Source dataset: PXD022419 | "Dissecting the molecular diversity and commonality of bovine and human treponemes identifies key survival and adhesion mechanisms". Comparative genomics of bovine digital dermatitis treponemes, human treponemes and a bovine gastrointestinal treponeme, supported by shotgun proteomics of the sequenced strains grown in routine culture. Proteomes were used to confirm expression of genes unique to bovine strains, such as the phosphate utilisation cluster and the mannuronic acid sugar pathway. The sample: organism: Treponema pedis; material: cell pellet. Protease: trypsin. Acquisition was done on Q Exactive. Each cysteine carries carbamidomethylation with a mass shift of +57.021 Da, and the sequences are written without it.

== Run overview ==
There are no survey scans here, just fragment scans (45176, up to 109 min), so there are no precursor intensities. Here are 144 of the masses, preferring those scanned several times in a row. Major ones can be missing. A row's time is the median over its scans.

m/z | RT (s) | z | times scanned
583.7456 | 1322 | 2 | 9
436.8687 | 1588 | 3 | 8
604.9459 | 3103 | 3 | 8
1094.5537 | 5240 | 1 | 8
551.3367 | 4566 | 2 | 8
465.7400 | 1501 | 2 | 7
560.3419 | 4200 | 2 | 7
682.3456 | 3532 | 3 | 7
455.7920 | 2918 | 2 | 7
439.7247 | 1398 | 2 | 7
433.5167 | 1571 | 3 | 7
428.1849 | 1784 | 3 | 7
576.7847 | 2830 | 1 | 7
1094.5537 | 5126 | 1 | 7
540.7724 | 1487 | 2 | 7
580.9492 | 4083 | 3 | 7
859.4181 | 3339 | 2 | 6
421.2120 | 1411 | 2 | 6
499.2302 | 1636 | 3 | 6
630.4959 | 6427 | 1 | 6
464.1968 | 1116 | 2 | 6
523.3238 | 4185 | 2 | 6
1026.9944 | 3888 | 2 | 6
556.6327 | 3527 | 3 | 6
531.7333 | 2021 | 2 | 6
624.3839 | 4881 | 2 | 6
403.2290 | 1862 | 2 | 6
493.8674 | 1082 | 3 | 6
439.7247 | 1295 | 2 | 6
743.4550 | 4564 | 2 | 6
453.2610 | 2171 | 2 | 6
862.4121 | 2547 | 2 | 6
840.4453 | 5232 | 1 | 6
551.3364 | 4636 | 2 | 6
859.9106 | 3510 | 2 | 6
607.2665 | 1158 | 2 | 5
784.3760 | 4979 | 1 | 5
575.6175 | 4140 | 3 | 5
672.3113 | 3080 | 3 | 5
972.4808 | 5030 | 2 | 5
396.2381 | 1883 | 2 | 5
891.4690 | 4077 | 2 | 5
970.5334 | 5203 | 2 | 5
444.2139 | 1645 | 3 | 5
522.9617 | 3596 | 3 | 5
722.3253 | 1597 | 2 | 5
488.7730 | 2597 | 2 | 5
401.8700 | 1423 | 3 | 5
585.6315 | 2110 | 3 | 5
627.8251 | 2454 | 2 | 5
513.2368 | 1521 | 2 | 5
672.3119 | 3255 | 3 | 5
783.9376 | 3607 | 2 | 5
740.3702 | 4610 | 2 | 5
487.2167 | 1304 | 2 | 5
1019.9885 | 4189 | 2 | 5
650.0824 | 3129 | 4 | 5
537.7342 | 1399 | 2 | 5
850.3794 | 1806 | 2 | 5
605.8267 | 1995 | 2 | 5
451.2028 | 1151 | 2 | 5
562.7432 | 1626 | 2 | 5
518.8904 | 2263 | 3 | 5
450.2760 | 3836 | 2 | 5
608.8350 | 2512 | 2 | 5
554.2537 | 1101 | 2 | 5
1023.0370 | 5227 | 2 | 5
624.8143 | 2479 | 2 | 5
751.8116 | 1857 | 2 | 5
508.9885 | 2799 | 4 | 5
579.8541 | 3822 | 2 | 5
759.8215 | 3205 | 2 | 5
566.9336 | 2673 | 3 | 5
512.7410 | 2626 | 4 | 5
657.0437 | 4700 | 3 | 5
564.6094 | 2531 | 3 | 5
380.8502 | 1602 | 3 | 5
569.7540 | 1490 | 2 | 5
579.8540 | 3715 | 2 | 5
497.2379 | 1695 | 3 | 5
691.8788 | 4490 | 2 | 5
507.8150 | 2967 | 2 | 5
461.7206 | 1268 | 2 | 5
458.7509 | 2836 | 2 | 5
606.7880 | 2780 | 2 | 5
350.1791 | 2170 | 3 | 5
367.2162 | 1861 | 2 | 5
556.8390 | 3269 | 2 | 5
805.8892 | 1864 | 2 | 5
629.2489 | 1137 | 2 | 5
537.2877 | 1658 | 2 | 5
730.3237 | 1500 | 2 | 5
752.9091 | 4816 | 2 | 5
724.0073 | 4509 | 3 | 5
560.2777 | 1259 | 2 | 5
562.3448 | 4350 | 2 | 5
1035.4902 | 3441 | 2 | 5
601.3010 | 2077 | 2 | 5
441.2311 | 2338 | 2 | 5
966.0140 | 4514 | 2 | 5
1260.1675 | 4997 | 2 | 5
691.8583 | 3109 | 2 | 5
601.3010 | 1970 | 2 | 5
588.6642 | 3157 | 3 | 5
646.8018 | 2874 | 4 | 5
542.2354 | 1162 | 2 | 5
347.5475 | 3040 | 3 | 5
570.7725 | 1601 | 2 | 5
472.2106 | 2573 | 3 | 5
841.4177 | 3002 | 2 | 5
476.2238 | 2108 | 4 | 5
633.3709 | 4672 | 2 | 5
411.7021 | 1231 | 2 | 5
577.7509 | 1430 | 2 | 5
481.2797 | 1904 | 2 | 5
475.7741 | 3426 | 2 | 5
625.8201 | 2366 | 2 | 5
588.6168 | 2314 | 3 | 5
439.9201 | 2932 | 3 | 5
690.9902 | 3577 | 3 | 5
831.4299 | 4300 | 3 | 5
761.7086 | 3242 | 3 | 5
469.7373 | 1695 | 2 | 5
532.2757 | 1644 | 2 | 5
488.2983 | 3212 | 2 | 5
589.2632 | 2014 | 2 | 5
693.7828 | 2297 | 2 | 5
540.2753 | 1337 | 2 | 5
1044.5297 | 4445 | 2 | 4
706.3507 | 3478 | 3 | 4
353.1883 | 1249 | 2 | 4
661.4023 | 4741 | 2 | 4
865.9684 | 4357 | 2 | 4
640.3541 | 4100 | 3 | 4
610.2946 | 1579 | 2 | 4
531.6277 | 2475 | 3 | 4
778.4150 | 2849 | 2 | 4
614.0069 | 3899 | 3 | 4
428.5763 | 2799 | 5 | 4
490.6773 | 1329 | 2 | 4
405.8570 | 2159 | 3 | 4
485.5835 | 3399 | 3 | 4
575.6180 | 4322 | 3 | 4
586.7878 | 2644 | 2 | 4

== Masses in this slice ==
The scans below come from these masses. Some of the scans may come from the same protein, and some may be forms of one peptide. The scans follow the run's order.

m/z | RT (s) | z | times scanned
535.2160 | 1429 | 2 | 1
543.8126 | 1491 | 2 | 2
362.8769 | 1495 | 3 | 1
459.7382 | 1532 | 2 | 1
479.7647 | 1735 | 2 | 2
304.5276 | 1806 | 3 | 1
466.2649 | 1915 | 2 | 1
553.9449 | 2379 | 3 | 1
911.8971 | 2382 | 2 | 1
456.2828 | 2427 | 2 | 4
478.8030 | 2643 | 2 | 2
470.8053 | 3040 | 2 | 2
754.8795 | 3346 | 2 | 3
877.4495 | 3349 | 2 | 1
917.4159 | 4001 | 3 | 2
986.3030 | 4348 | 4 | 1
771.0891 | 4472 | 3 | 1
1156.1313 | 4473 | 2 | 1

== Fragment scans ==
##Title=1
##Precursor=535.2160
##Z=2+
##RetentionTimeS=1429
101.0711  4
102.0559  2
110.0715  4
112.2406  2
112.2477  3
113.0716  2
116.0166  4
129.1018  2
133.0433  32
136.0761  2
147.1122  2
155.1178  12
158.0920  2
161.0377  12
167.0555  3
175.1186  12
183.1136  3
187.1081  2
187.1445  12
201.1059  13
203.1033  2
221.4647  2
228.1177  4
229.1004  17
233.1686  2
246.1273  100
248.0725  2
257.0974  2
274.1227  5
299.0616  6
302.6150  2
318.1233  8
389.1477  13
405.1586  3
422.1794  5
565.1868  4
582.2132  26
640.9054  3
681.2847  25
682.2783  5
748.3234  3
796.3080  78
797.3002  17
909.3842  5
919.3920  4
Putative peptide: CIDVCSCR (almost certain)
Fragment matches: y1 = 175.1186, y3 = 422.1794, y4 = 582.2132, y5 = 681.2847, y6 = 796.3080, y7 = 909.3842, b2 = 274.1227, b3 = 389.1477, y1-17 = 158.0920, y2-17 = 318.1233, y3-17 = 405.1586, y4-17 = 565.1868, a1 = 133.0433, a2 = 246.1273

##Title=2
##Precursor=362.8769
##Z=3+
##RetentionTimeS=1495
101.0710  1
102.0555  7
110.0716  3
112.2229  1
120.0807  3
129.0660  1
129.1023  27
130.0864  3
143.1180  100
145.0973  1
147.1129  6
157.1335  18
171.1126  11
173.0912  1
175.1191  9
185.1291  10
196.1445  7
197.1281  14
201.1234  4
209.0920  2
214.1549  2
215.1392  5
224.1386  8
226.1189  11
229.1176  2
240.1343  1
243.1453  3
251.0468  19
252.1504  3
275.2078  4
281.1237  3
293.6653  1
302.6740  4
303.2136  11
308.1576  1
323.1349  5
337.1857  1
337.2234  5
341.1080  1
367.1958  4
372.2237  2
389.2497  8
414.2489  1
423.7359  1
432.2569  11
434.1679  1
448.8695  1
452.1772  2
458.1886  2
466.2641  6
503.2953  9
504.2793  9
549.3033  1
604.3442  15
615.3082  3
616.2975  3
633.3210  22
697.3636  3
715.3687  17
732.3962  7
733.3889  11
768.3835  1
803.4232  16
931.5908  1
Putative peptide: GIIAVEDNKK (almost certain)
Fragment matches: y1 = 147.1129, y2 = 275.2078, y3 = 389.2497, y4 = 504.2793, y5 = 633.3210, y6 = 732.3962, y7 = 803.4232, b2 = 171.1126, y1-18 = 129.1023, y1-17 = 130.0864, y3-17 = 372.2237, y5-18 = 615.3082, y5-17 = 616.2975, y5-18^2+ = 308.1576, y6-17 = 715.3687, b4-18 = 337.2234, a2 = 143.1180, IA-28 internal = 157.1335, IA internal = 185.1291, VE-28 internal = 201.1234, VE internal = 229.1176, NK internal = 243.1453, VEDN internal = 458.1886, Imm-E = 102.0555

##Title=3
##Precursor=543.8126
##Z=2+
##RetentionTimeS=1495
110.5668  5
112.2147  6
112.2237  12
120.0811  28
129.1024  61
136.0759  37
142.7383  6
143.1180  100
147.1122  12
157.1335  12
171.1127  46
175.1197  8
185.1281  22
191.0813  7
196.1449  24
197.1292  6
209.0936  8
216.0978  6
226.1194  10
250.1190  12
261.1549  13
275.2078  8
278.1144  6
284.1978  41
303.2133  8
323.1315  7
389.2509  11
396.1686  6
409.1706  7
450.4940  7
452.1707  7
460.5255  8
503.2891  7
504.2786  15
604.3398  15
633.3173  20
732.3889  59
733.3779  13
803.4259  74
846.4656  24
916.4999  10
The same neutral mass as scan 2, in a different charge state and at about the same time. Shared peaks include that scan's b2, y1, y2, y3, y4, y5, y6 and y7.
Putative peptide: GIIAVEDNKK (almost certain)
Fragment matches: y1 = 147.1122, y2 = 275.2078, y3 = 389.2509, y4 = 504.2786, y5 = 633.3173, y6 = 732.3889, y7 = 803.4259, b2 = 171.1127, b3 = 284.1978, y1-18 = 129.1024, a2 = 143.1180, IA-28 internal = 157.1335, IA internal = 185.1281

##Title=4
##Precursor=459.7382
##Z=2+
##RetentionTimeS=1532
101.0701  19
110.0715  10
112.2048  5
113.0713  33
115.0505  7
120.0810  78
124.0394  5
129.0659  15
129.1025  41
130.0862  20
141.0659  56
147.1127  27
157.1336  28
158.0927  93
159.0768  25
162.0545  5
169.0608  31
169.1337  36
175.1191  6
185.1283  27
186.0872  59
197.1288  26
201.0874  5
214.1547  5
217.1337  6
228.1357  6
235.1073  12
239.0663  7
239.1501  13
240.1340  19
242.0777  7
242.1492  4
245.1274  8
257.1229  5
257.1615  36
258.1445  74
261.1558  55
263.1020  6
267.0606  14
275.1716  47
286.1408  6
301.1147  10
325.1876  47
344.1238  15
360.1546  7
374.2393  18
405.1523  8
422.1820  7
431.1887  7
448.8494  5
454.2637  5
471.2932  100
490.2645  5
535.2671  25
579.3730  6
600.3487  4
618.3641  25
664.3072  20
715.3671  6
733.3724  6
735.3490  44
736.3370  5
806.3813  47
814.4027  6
Putative peptide: NADFPVQK (almost certain)
Fragment matches: y1 = 147.1127, y2 = 275.1716, y3 = 374.2393, y4 = 471.2932, y5 = 618.3641, b2 = 186.0872, b3 = 301.1147, y1-18 = 129.1025, y1-17 = 130.0862, y2-18 = 257.1615, y2-17 = 258.1445, y4-17 = 454.2637, b2-17 = 169.0608, a2 = 158.0927, PV-28 internal = 169.1337, PV internal = 197.1288, FP-28 internal = 217.1337, VQ internal = 228.1357, DF-28 internal = 235.1073, FP internal = 245.1274, DF internal = 263.1020, PVQ internal = 325.1876, DFP internal = 360.1546, Imm-Q = 101.0701, Imm-F = 120.0810
Looks chimeric with: IAAELCSR, 2+, precursor 460.24. Ions: y1 = 175.1191, b2 = 185.1283, y3 = 422.1820, y4 = 535.2671, y5 = 664.3072, y6 = 735.3490, y7 = 806.3813

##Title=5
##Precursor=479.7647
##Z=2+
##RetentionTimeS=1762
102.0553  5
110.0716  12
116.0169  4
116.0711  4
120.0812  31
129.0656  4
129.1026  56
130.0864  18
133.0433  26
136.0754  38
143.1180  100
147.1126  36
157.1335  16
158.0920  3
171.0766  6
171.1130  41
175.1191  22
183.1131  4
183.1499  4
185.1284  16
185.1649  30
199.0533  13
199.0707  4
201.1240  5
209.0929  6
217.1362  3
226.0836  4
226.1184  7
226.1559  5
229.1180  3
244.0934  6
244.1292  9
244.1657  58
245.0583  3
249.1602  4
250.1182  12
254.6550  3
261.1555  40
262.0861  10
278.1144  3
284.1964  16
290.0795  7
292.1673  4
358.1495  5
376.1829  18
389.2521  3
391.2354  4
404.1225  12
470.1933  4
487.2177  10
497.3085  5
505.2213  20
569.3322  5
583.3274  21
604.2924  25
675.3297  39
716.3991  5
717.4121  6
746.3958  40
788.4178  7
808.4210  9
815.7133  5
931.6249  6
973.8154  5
Relative to scan 2, the neutral mass is about 128.09 Da lighter. Recurring here: that scan's b2 and y1. Moved by the same mass: that scan's y3 to 261.1555 (y2 here), y4 to 376.1829 (y3 here), y5 to 505.2213 (y4 here), y6 to 604.2924 (y5 here), y7 to 675.3297 (y6 here).
Putative peptide: GIIAVEDNK (almost certain)
Fragment matches: y1 = 147.1126, y2 = 261.1555, y3 = 376.1829, y4 = 505.2213, y5 = 604.2924, y6 = 675.3297, y7 = 788.4178, b2 = 171.1130, b3 = 284.1964, y1-18 = 129.1026, y1-17 = 130.0864, y2-17 = 244.1292, y4-18 = 487.2177, a2 = 143.1180, Imm-E = 102.0553

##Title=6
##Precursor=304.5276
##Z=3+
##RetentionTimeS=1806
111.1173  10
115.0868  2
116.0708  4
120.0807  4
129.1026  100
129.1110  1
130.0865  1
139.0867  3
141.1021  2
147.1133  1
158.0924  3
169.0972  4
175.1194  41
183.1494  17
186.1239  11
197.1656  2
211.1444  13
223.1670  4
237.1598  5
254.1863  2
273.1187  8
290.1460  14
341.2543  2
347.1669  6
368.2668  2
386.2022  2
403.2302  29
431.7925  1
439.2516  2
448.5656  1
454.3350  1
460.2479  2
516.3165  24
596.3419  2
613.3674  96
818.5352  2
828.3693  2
Putative peptide: LGKPLIDR (almost certain)
Fragment matches: y1 = 175.1194, y2 = 290.1460, y3 = 403.2302, y4 = 516.3165, y5 = 613.3674, y1-17 = 158.0924, y2-17 = 273.1187, y3-17 = 386.2022, y5-17 = 596.3419, b3-18^2+ = 141.1021, PL-28 internal = 183.1494, GK internal = 186.1239, PL internal = 211.1444

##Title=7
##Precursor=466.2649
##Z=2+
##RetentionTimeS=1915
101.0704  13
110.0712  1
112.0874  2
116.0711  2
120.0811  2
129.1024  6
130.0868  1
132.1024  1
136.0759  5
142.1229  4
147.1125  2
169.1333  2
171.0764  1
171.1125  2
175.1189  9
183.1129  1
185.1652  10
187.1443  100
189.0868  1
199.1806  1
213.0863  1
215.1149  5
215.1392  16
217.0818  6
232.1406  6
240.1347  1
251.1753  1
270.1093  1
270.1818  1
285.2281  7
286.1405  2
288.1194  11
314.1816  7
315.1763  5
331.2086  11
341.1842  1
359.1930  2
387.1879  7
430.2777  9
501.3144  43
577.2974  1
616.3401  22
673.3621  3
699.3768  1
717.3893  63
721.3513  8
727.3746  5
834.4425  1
Putative peptide: TLTDAVVGR (almost certain)
Fragment matches: y1 = 175.1189, y2 = 232.1406, y3 = 331.2086, y4 = 430.2777, y5 = 501.3144, y6 = 616.3401, y7 = 717.3893, b2 = 215.1392, y2-17 = 215.1149, y3-17 = 314.1816, y7-18 = 699.3768, a2 = 187.1443, AV internal = 171.1125, TD-28 internal = 189.0868, TD internal = 217.0818, TDA-18 internal = 270.1093, AVV internal = 270.1818, DAV internal = 286.1405, TDA internal = 288.1194, TDAV internal = 387.1879, Imm-R-17 = 112.0874

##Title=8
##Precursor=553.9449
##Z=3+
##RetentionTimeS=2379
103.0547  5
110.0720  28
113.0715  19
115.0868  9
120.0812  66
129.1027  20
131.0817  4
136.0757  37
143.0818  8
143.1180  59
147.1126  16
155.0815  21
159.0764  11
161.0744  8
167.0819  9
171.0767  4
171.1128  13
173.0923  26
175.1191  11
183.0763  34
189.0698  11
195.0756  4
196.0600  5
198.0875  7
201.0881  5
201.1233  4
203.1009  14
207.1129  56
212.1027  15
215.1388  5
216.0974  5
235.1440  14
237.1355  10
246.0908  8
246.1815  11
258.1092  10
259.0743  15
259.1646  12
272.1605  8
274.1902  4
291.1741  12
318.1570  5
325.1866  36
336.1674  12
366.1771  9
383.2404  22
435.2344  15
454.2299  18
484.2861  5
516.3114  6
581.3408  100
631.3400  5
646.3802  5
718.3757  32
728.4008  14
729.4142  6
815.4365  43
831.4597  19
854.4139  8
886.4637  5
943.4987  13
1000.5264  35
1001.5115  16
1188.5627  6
Putative peptide: EAGITGMGGASFPTHVK (almost certain)
Fragment matches: y1 = 147.1126, y2 = 246.1815, y3 = 383.2404, y4 = 484.2861, y5 = 581.3408, y5^2+ = 291.1741, y6 = 728.4008, y7 = 815.4365, y8 = 886.4637, y9 = 943.4987, y10 = 1000.5264, y12 = 1188.5627, b2 = 201.0881, b3 = 258.1092, y1-18 = 129.1027, y8-17^2+ = 435.2344, b2-18 = 183.0763, b5-18 = 454.2299, a2 = 173.0923, TG-28 internal = 131.0817, GI-28 internal = 143.1180, TG internal = 159.0764, GM-28 internal = 161.0744, GI internal = 171.1128, GM internal = 189.0698, GAS-18 internal = 198.0875, IT internal = 215.1388, GAS internal = 216.0974, HV internal = 237.1355, GMG internal = 246.0908, GIT internal = 272.1605, PTH-18 internal = 318.1570, PTH internal = 336.1674, Imm-H = 110.0720, Imm-F = 120.0812
Looks chimeric with: EM(+15.99)ISDELVR, 2+, precursor 554.27. Ions: y1 = 175.1191, y4 = 516.3114, y5 = 631.3400, y6 = 718.3757, y7 = 831.4597

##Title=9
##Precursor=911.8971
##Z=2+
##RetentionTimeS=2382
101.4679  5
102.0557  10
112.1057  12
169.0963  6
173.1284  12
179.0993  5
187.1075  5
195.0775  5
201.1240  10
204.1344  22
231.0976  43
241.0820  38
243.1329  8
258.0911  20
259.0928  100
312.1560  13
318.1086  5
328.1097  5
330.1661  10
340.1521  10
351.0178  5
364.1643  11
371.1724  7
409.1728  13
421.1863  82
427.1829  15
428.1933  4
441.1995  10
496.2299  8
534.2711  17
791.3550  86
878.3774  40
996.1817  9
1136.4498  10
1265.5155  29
Putative peptide: EEVSLEEESPCIGCGK (almost certain)
Fragment matches: y2 = 204.1344, y3 = 364.1643, y4 = 421.1863, y5 = 534.2711, y7 = 791.3550, y11 = 1265.5155, b2 = 259.0928, y2-17 = 187.1075, b2-18 = 241.0820, b3-18 = 340.1521, b4-18 = 427.1829, a1 = 102.0557, a2 = 231.0976, a3 = 330.1661, SL-28 internal = 173.1284, SL internal = 201.1240, LE internal = 243.1329, PC internal = 258.0911, PCI internal = 371.1724, PCIG internal = 428.1933

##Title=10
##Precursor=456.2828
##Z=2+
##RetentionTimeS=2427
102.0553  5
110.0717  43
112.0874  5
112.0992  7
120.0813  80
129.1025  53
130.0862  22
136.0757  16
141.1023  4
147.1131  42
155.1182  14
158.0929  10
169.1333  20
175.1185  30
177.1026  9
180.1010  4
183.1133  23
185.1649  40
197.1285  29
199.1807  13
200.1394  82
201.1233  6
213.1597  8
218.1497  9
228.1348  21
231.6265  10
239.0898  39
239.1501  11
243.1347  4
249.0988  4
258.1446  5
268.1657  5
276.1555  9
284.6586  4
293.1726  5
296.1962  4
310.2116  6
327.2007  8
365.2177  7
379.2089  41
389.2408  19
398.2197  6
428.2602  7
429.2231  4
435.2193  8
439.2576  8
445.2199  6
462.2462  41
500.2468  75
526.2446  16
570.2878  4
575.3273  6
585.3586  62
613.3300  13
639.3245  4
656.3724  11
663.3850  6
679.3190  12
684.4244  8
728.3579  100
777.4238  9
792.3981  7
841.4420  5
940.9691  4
Putative peptide: NLVPVLEK (almost certain)
Fragment matches: y1 = 147.1131, y2 = 276.1555, y3 = 389.2408, y5 = 585.3586, y6 = 684.4244, b2 = 228.1348, b3 = 327.2007, y1-18 = 129.1025, y1-17 = 130.0862, y2-18 = 258.1446, a2 = 200.1394, VPV internal = 296.1962, LVP internal = 310.2116, PVLE internal = 439.2576, Imm-E = 102.0553
Looks chimeric with: VREDLDLM(+15.99)GFR, 3+, precursor 456.23. Ions: y1 = 175.1185, y3 = 379.2089, b4 = 500.2468, y4 = 526.2446, b5 = 613.3300, y5 = 639.3245, b6 = 728.3579, b7 = 841.4420

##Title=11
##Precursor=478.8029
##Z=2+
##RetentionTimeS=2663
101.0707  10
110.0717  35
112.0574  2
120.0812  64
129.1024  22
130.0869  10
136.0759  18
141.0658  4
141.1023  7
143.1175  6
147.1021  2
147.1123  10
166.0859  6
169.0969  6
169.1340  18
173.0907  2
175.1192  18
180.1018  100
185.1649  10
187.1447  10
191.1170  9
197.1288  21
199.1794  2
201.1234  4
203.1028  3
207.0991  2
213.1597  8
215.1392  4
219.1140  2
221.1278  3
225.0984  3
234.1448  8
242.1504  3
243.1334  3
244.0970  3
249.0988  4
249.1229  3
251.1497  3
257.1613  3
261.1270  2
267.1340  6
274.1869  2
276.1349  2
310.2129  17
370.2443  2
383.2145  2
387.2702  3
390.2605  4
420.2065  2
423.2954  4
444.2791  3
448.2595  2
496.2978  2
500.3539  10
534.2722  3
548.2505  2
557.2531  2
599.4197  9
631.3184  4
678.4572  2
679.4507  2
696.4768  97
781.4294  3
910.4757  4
Putative peptide: LM(+15.99)PVLIVR (almost certain)
Fragment matches: y1 = 175.1192, y2 = 274.1869, y3 = 387.2702, y4 = 500.3539, y5 = 599.4197, y6 = 696.4768, b2 = 261.1270, y2-17 = 257.1613, y3-17 = 370.2443, y6-17 = 679.4507, b2-64 = 197.1288, PVL internal = 310.2129, PVLI internal = 423.2954

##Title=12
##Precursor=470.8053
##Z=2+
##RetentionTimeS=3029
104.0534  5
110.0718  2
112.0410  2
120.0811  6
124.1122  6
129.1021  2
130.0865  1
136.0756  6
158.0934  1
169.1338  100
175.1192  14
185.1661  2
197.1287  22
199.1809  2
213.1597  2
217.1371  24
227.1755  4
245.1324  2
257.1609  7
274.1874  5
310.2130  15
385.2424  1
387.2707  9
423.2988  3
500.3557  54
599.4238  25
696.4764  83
Relative to scan 11, the neutral mass is about 16.00 Da lighter. Shared peaks include that scan's y1, y2, y3, y4, y5 and y6. Moved by the same mass: scan 11's b2 to 245.1324.
Putative peptide: LMPVLIVR (almost certain)
Fragment matches: y1 = 175.1192, y2 = 274.1874, y3 = 387.2707, y4 = 500.3557, y5 = 599.4238, y6 = 696.4764, b2 = 245.1324, y1-17 = 158.0934, y2-17 = 257.1609, a2 = 217.1371, PV-28 internal = 169.1338, VL-28 internal = 185.1661, PV internal = 197.1287, LI-28 internal = 199.1809, VL internal = 213.1597, LI internal = 227.1755, PVL internal = 310.2130, PVLI internal = 423.2988, Imm-M = 104.0534

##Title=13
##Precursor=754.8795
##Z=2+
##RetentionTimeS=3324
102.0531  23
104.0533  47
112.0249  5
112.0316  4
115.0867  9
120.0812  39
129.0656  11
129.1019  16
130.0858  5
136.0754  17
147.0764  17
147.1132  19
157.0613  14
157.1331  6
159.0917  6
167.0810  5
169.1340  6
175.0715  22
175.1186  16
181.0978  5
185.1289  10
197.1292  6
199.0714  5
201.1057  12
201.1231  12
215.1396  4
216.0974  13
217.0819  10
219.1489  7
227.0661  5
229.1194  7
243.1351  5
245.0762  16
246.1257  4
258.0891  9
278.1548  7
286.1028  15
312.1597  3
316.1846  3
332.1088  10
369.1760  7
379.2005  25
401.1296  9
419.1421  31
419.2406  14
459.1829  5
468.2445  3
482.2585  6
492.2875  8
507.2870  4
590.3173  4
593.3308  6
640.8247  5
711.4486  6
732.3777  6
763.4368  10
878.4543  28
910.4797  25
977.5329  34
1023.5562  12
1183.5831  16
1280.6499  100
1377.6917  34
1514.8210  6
Putative peptide: SSEDIVDGLTITMK (almost certain)
Fragment matches: y1 = 147.1132, y2 = 278.1548, y3 = 379.2005, y4 = 492.2875, y5 = 593.3308, y7 = 763.4368, y8 = 878.4543, y9 = 977.5329, b2 = 175.0715, b4 = 419.1421, y1-18 = 129.1019, y1-17 = 130.0858, b2-18 = 157.0613, b3-18 = 286.1028, b4-18 = 401.1296, a2 = 147.0764, TIT internal = 316.1846, SED internal = 332.1088, Imm-M = 104.0533

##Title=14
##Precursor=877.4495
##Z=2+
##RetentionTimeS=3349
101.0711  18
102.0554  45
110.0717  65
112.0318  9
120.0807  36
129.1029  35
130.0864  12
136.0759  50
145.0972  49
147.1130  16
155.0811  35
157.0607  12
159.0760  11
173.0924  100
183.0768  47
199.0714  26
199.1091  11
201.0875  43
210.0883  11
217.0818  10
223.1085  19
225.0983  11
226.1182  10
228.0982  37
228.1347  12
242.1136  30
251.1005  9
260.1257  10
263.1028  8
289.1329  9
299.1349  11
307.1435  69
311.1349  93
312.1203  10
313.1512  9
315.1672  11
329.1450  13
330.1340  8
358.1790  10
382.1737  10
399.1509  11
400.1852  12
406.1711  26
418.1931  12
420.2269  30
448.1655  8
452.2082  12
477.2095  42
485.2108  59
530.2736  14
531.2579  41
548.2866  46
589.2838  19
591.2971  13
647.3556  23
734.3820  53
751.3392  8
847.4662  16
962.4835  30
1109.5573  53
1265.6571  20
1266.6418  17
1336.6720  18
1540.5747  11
Putative peptide: TASSAAGVFDISVQLCK (highly likely)
Fragment matches: y1 = 147.1130, y2 = 307.1435, y3 = 420.2269, y4 = 548.2866, y5 = 647.3556, y6 = 734.3820, y7 = 847.4662, y9 = 1109.5573, y11 = 1265.6571, b2 = 173.0924, b3 = 260.1257, b5 = 418.1931, y1-18 = 129.1029, y1-17 = 130.0864, y2-18 = 289.1329, y4-18 = 530.2736, y4-17 = 531.2579, b2-18 = 155.0811, b3-18 = 242.1136, b4-18 = 329.1450, b5-18 = 400.1852, a2 = 145.0972, AS internal = 159.0760, VQ internal = 228.1347, FD internal = 263.1028, SVQ internal = 315.1672, Imm-Q = 101.0711, Imm-F = 120.0807

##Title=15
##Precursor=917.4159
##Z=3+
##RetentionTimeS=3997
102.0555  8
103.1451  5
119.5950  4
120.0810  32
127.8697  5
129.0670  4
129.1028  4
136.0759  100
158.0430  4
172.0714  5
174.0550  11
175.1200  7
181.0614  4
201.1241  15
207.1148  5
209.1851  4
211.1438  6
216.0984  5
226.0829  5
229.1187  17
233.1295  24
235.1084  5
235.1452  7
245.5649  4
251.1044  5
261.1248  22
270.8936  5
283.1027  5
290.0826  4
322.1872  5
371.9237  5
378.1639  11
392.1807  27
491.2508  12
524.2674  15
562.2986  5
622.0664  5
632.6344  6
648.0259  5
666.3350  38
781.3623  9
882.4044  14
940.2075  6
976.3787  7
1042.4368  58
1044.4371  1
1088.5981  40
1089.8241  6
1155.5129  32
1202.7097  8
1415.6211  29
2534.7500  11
Putative peptide: IDYVIANGAECEPYLCTDAAAMFR (almost certain)
Fragment matches: y1 = 175.1200, y2 = 322.1872, y4 = 524.2674, y6 = 666.3350, y7 = 781.3623, y8 = 882.4044, y9 = 1042.4368, y10 = 1155.5129, y12 = 1415.6211, b2 = 229.1187, b3 = 392.1807, b4 = 491.2508, a2 = 201.1241, GA internal = 129.0670, NG internal = 172.0714, PY-28 internal = 233.1295, PY internal = 261.1248, DYV internal = 378.1639, Imm-E = 102.0555, Imm-F = 120.0810, Imm-Y = 136.0759

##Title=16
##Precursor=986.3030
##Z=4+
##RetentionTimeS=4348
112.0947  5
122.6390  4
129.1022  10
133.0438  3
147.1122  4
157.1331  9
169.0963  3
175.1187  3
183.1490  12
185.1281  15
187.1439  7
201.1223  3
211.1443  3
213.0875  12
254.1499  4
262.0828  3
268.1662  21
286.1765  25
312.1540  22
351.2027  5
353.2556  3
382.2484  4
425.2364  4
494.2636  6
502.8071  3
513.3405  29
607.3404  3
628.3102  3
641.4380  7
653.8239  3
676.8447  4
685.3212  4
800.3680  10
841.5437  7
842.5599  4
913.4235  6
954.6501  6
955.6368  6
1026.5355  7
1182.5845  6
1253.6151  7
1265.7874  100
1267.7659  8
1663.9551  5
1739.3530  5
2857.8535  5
Putative peptide: ALTLGGGACEKPVNVIAPIGTCVGDLIPDVISLKPGVLK (about even)
Fragment matches: y1 = 147.1122, y5 = 513.3405, y6 = 641.4380, y8 = 841.5437, y9 = 954.6501, y12 = 1265.7874, b2 = 185.1281, b3 = 286.1765, y1-18 = 129.1022, b3-18 = 268.1662, a2 = 157.1331, AP internal = 169.0963, PI-28 internal = 183.1490, IS internal = 201.1223, PI internal = 211.1443, PD internal = 213.0875, PGV internal = 254.1499, PDV internal = 312.1540, KPGV internal = 382.2484, PIGTCV internal = 628.3102, Imm-C(cam) = 133.0438

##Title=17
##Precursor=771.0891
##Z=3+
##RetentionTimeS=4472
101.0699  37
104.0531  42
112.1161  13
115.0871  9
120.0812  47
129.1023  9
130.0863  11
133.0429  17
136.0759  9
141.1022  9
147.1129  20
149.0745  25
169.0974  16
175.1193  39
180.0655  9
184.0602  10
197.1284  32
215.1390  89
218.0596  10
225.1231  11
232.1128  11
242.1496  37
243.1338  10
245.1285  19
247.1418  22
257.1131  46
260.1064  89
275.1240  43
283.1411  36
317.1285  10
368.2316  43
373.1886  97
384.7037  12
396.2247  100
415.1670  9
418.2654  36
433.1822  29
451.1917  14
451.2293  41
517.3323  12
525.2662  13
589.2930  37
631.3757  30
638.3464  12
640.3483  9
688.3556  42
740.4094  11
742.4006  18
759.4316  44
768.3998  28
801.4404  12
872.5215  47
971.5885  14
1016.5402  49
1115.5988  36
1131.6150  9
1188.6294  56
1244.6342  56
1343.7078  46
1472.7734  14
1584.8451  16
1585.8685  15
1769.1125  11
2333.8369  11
Putative peptide: EIPAGGLPFQIGCVIQNVGTLK (almost certain)
Fragment matches: y1 = 147.1129, y4 = 418.2654, y5 = 517.3323, y6 = 631.3757, y7 = 759.4316, y8 = 872.5215, y9 = 971.5885, y10 = 1131.6150, y11 = 1188.6294, b2 = 243.1338, b6 = 525.2662, b7 = 638.3464, y1-18 = 129.1023, y1-17 = 130.0863, y7-17 = 742.4006, b2-18 = 225.1231, a2 = 215.1390, PAGG internal = 283.1411, GCV internal = 317.1285, PFQ internal = 373.1886, PAGGL internal = 396.2247, Imm-Q = 101.0699, Imm-F = 120.0812, Imm-C(cam) = 133.0429

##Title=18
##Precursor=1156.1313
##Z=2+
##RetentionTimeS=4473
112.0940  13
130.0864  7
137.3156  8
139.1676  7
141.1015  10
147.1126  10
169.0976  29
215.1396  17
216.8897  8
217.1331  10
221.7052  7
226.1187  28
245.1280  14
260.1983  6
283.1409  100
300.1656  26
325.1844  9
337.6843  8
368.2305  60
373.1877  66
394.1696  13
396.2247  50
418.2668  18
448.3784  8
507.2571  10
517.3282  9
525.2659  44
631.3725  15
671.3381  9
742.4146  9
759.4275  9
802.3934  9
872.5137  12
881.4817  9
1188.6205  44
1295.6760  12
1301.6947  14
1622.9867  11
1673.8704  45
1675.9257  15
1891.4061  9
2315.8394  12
The same neutral mass as scan 17, at another charge and at about the same time. Recurring here: scan 17's b6, y1, y4, y5, y6, y7, y8 and y11.
Putative peptide: EIPAGGLPFQIGCVIQNVGTLK (highly likely)
Fragment matches: y1 = 147.1126, y2 = 260.1983, y4 = 418.2668, y5 = 517.3282, y6 = 631.3725, y7 = 759.4275, y8 = 872.5137, y11 = 1188.6205, y12 = 1301.6947, y15 = 1673.8704, b6 = 525.2659, y1-17 = 130.0864, y7-17 = 742.4146, b6-18 = 507.2571, a2 = 215.1396, PAG internal = 226.1187, GGLP internal = 325.1844, CVI internal = 373.1877

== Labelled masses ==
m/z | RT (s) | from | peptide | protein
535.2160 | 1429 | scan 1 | CIDVCSCR | nqrA
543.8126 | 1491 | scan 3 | GIIAVEDNKK | nqrA
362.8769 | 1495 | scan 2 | GIIAVEDNKK | nqrA
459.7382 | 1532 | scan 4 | NADFPVQK | nqrA
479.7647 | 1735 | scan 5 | GIIAVEDNK | nqrA
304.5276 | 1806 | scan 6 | LGKPLIDR | nqrA
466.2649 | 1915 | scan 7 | TLTDAVVGR | nqrA
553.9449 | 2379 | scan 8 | EAGITGMGGASFPTHVK | nqrA
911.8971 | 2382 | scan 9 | EEVSLEEESPCIGCGK | nqrA
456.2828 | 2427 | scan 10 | NLVPVLEK | nqrA
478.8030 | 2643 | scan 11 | LM(+15.99)PVLIVR | nqrA
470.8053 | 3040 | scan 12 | LMPVLIVR | nqrA
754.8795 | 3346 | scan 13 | SSEDIVDGLTITMK | nqrA
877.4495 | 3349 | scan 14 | TASSAAGVFDISVQLCK | nqrA
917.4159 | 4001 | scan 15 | IDYVIANGAECEPYLCTDAAAMFR | nqrA
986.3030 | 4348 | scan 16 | ALTLGGGACEKPVNVIAPIGTCVGDLIPDVISLKPGVLK (uncertain) | nqrA, if the peptide is right
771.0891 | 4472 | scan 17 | EIPAGGLPFQIGCVIQNVGTLK | nqrA
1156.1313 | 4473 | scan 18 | EIPAGGLPFQIGCVIQNVGTLK | nqrA

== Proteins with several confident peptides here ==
- Scans 1, 2, 3, 4, 5, 6, 7, 8, 9, 10, 11, 12, 13, 14, 15, 17 and 18: 14 peptides of Ion-translocating oxidoreductase complex subunit C (nqrA, S6A3L1, Treponema pedis). These scans cover residues 129-145, 154-191, 198-215, 222-238, 248-278, 286-293, 346-353 and 364-395 of its 484 residues. Scan 16 may belong here too.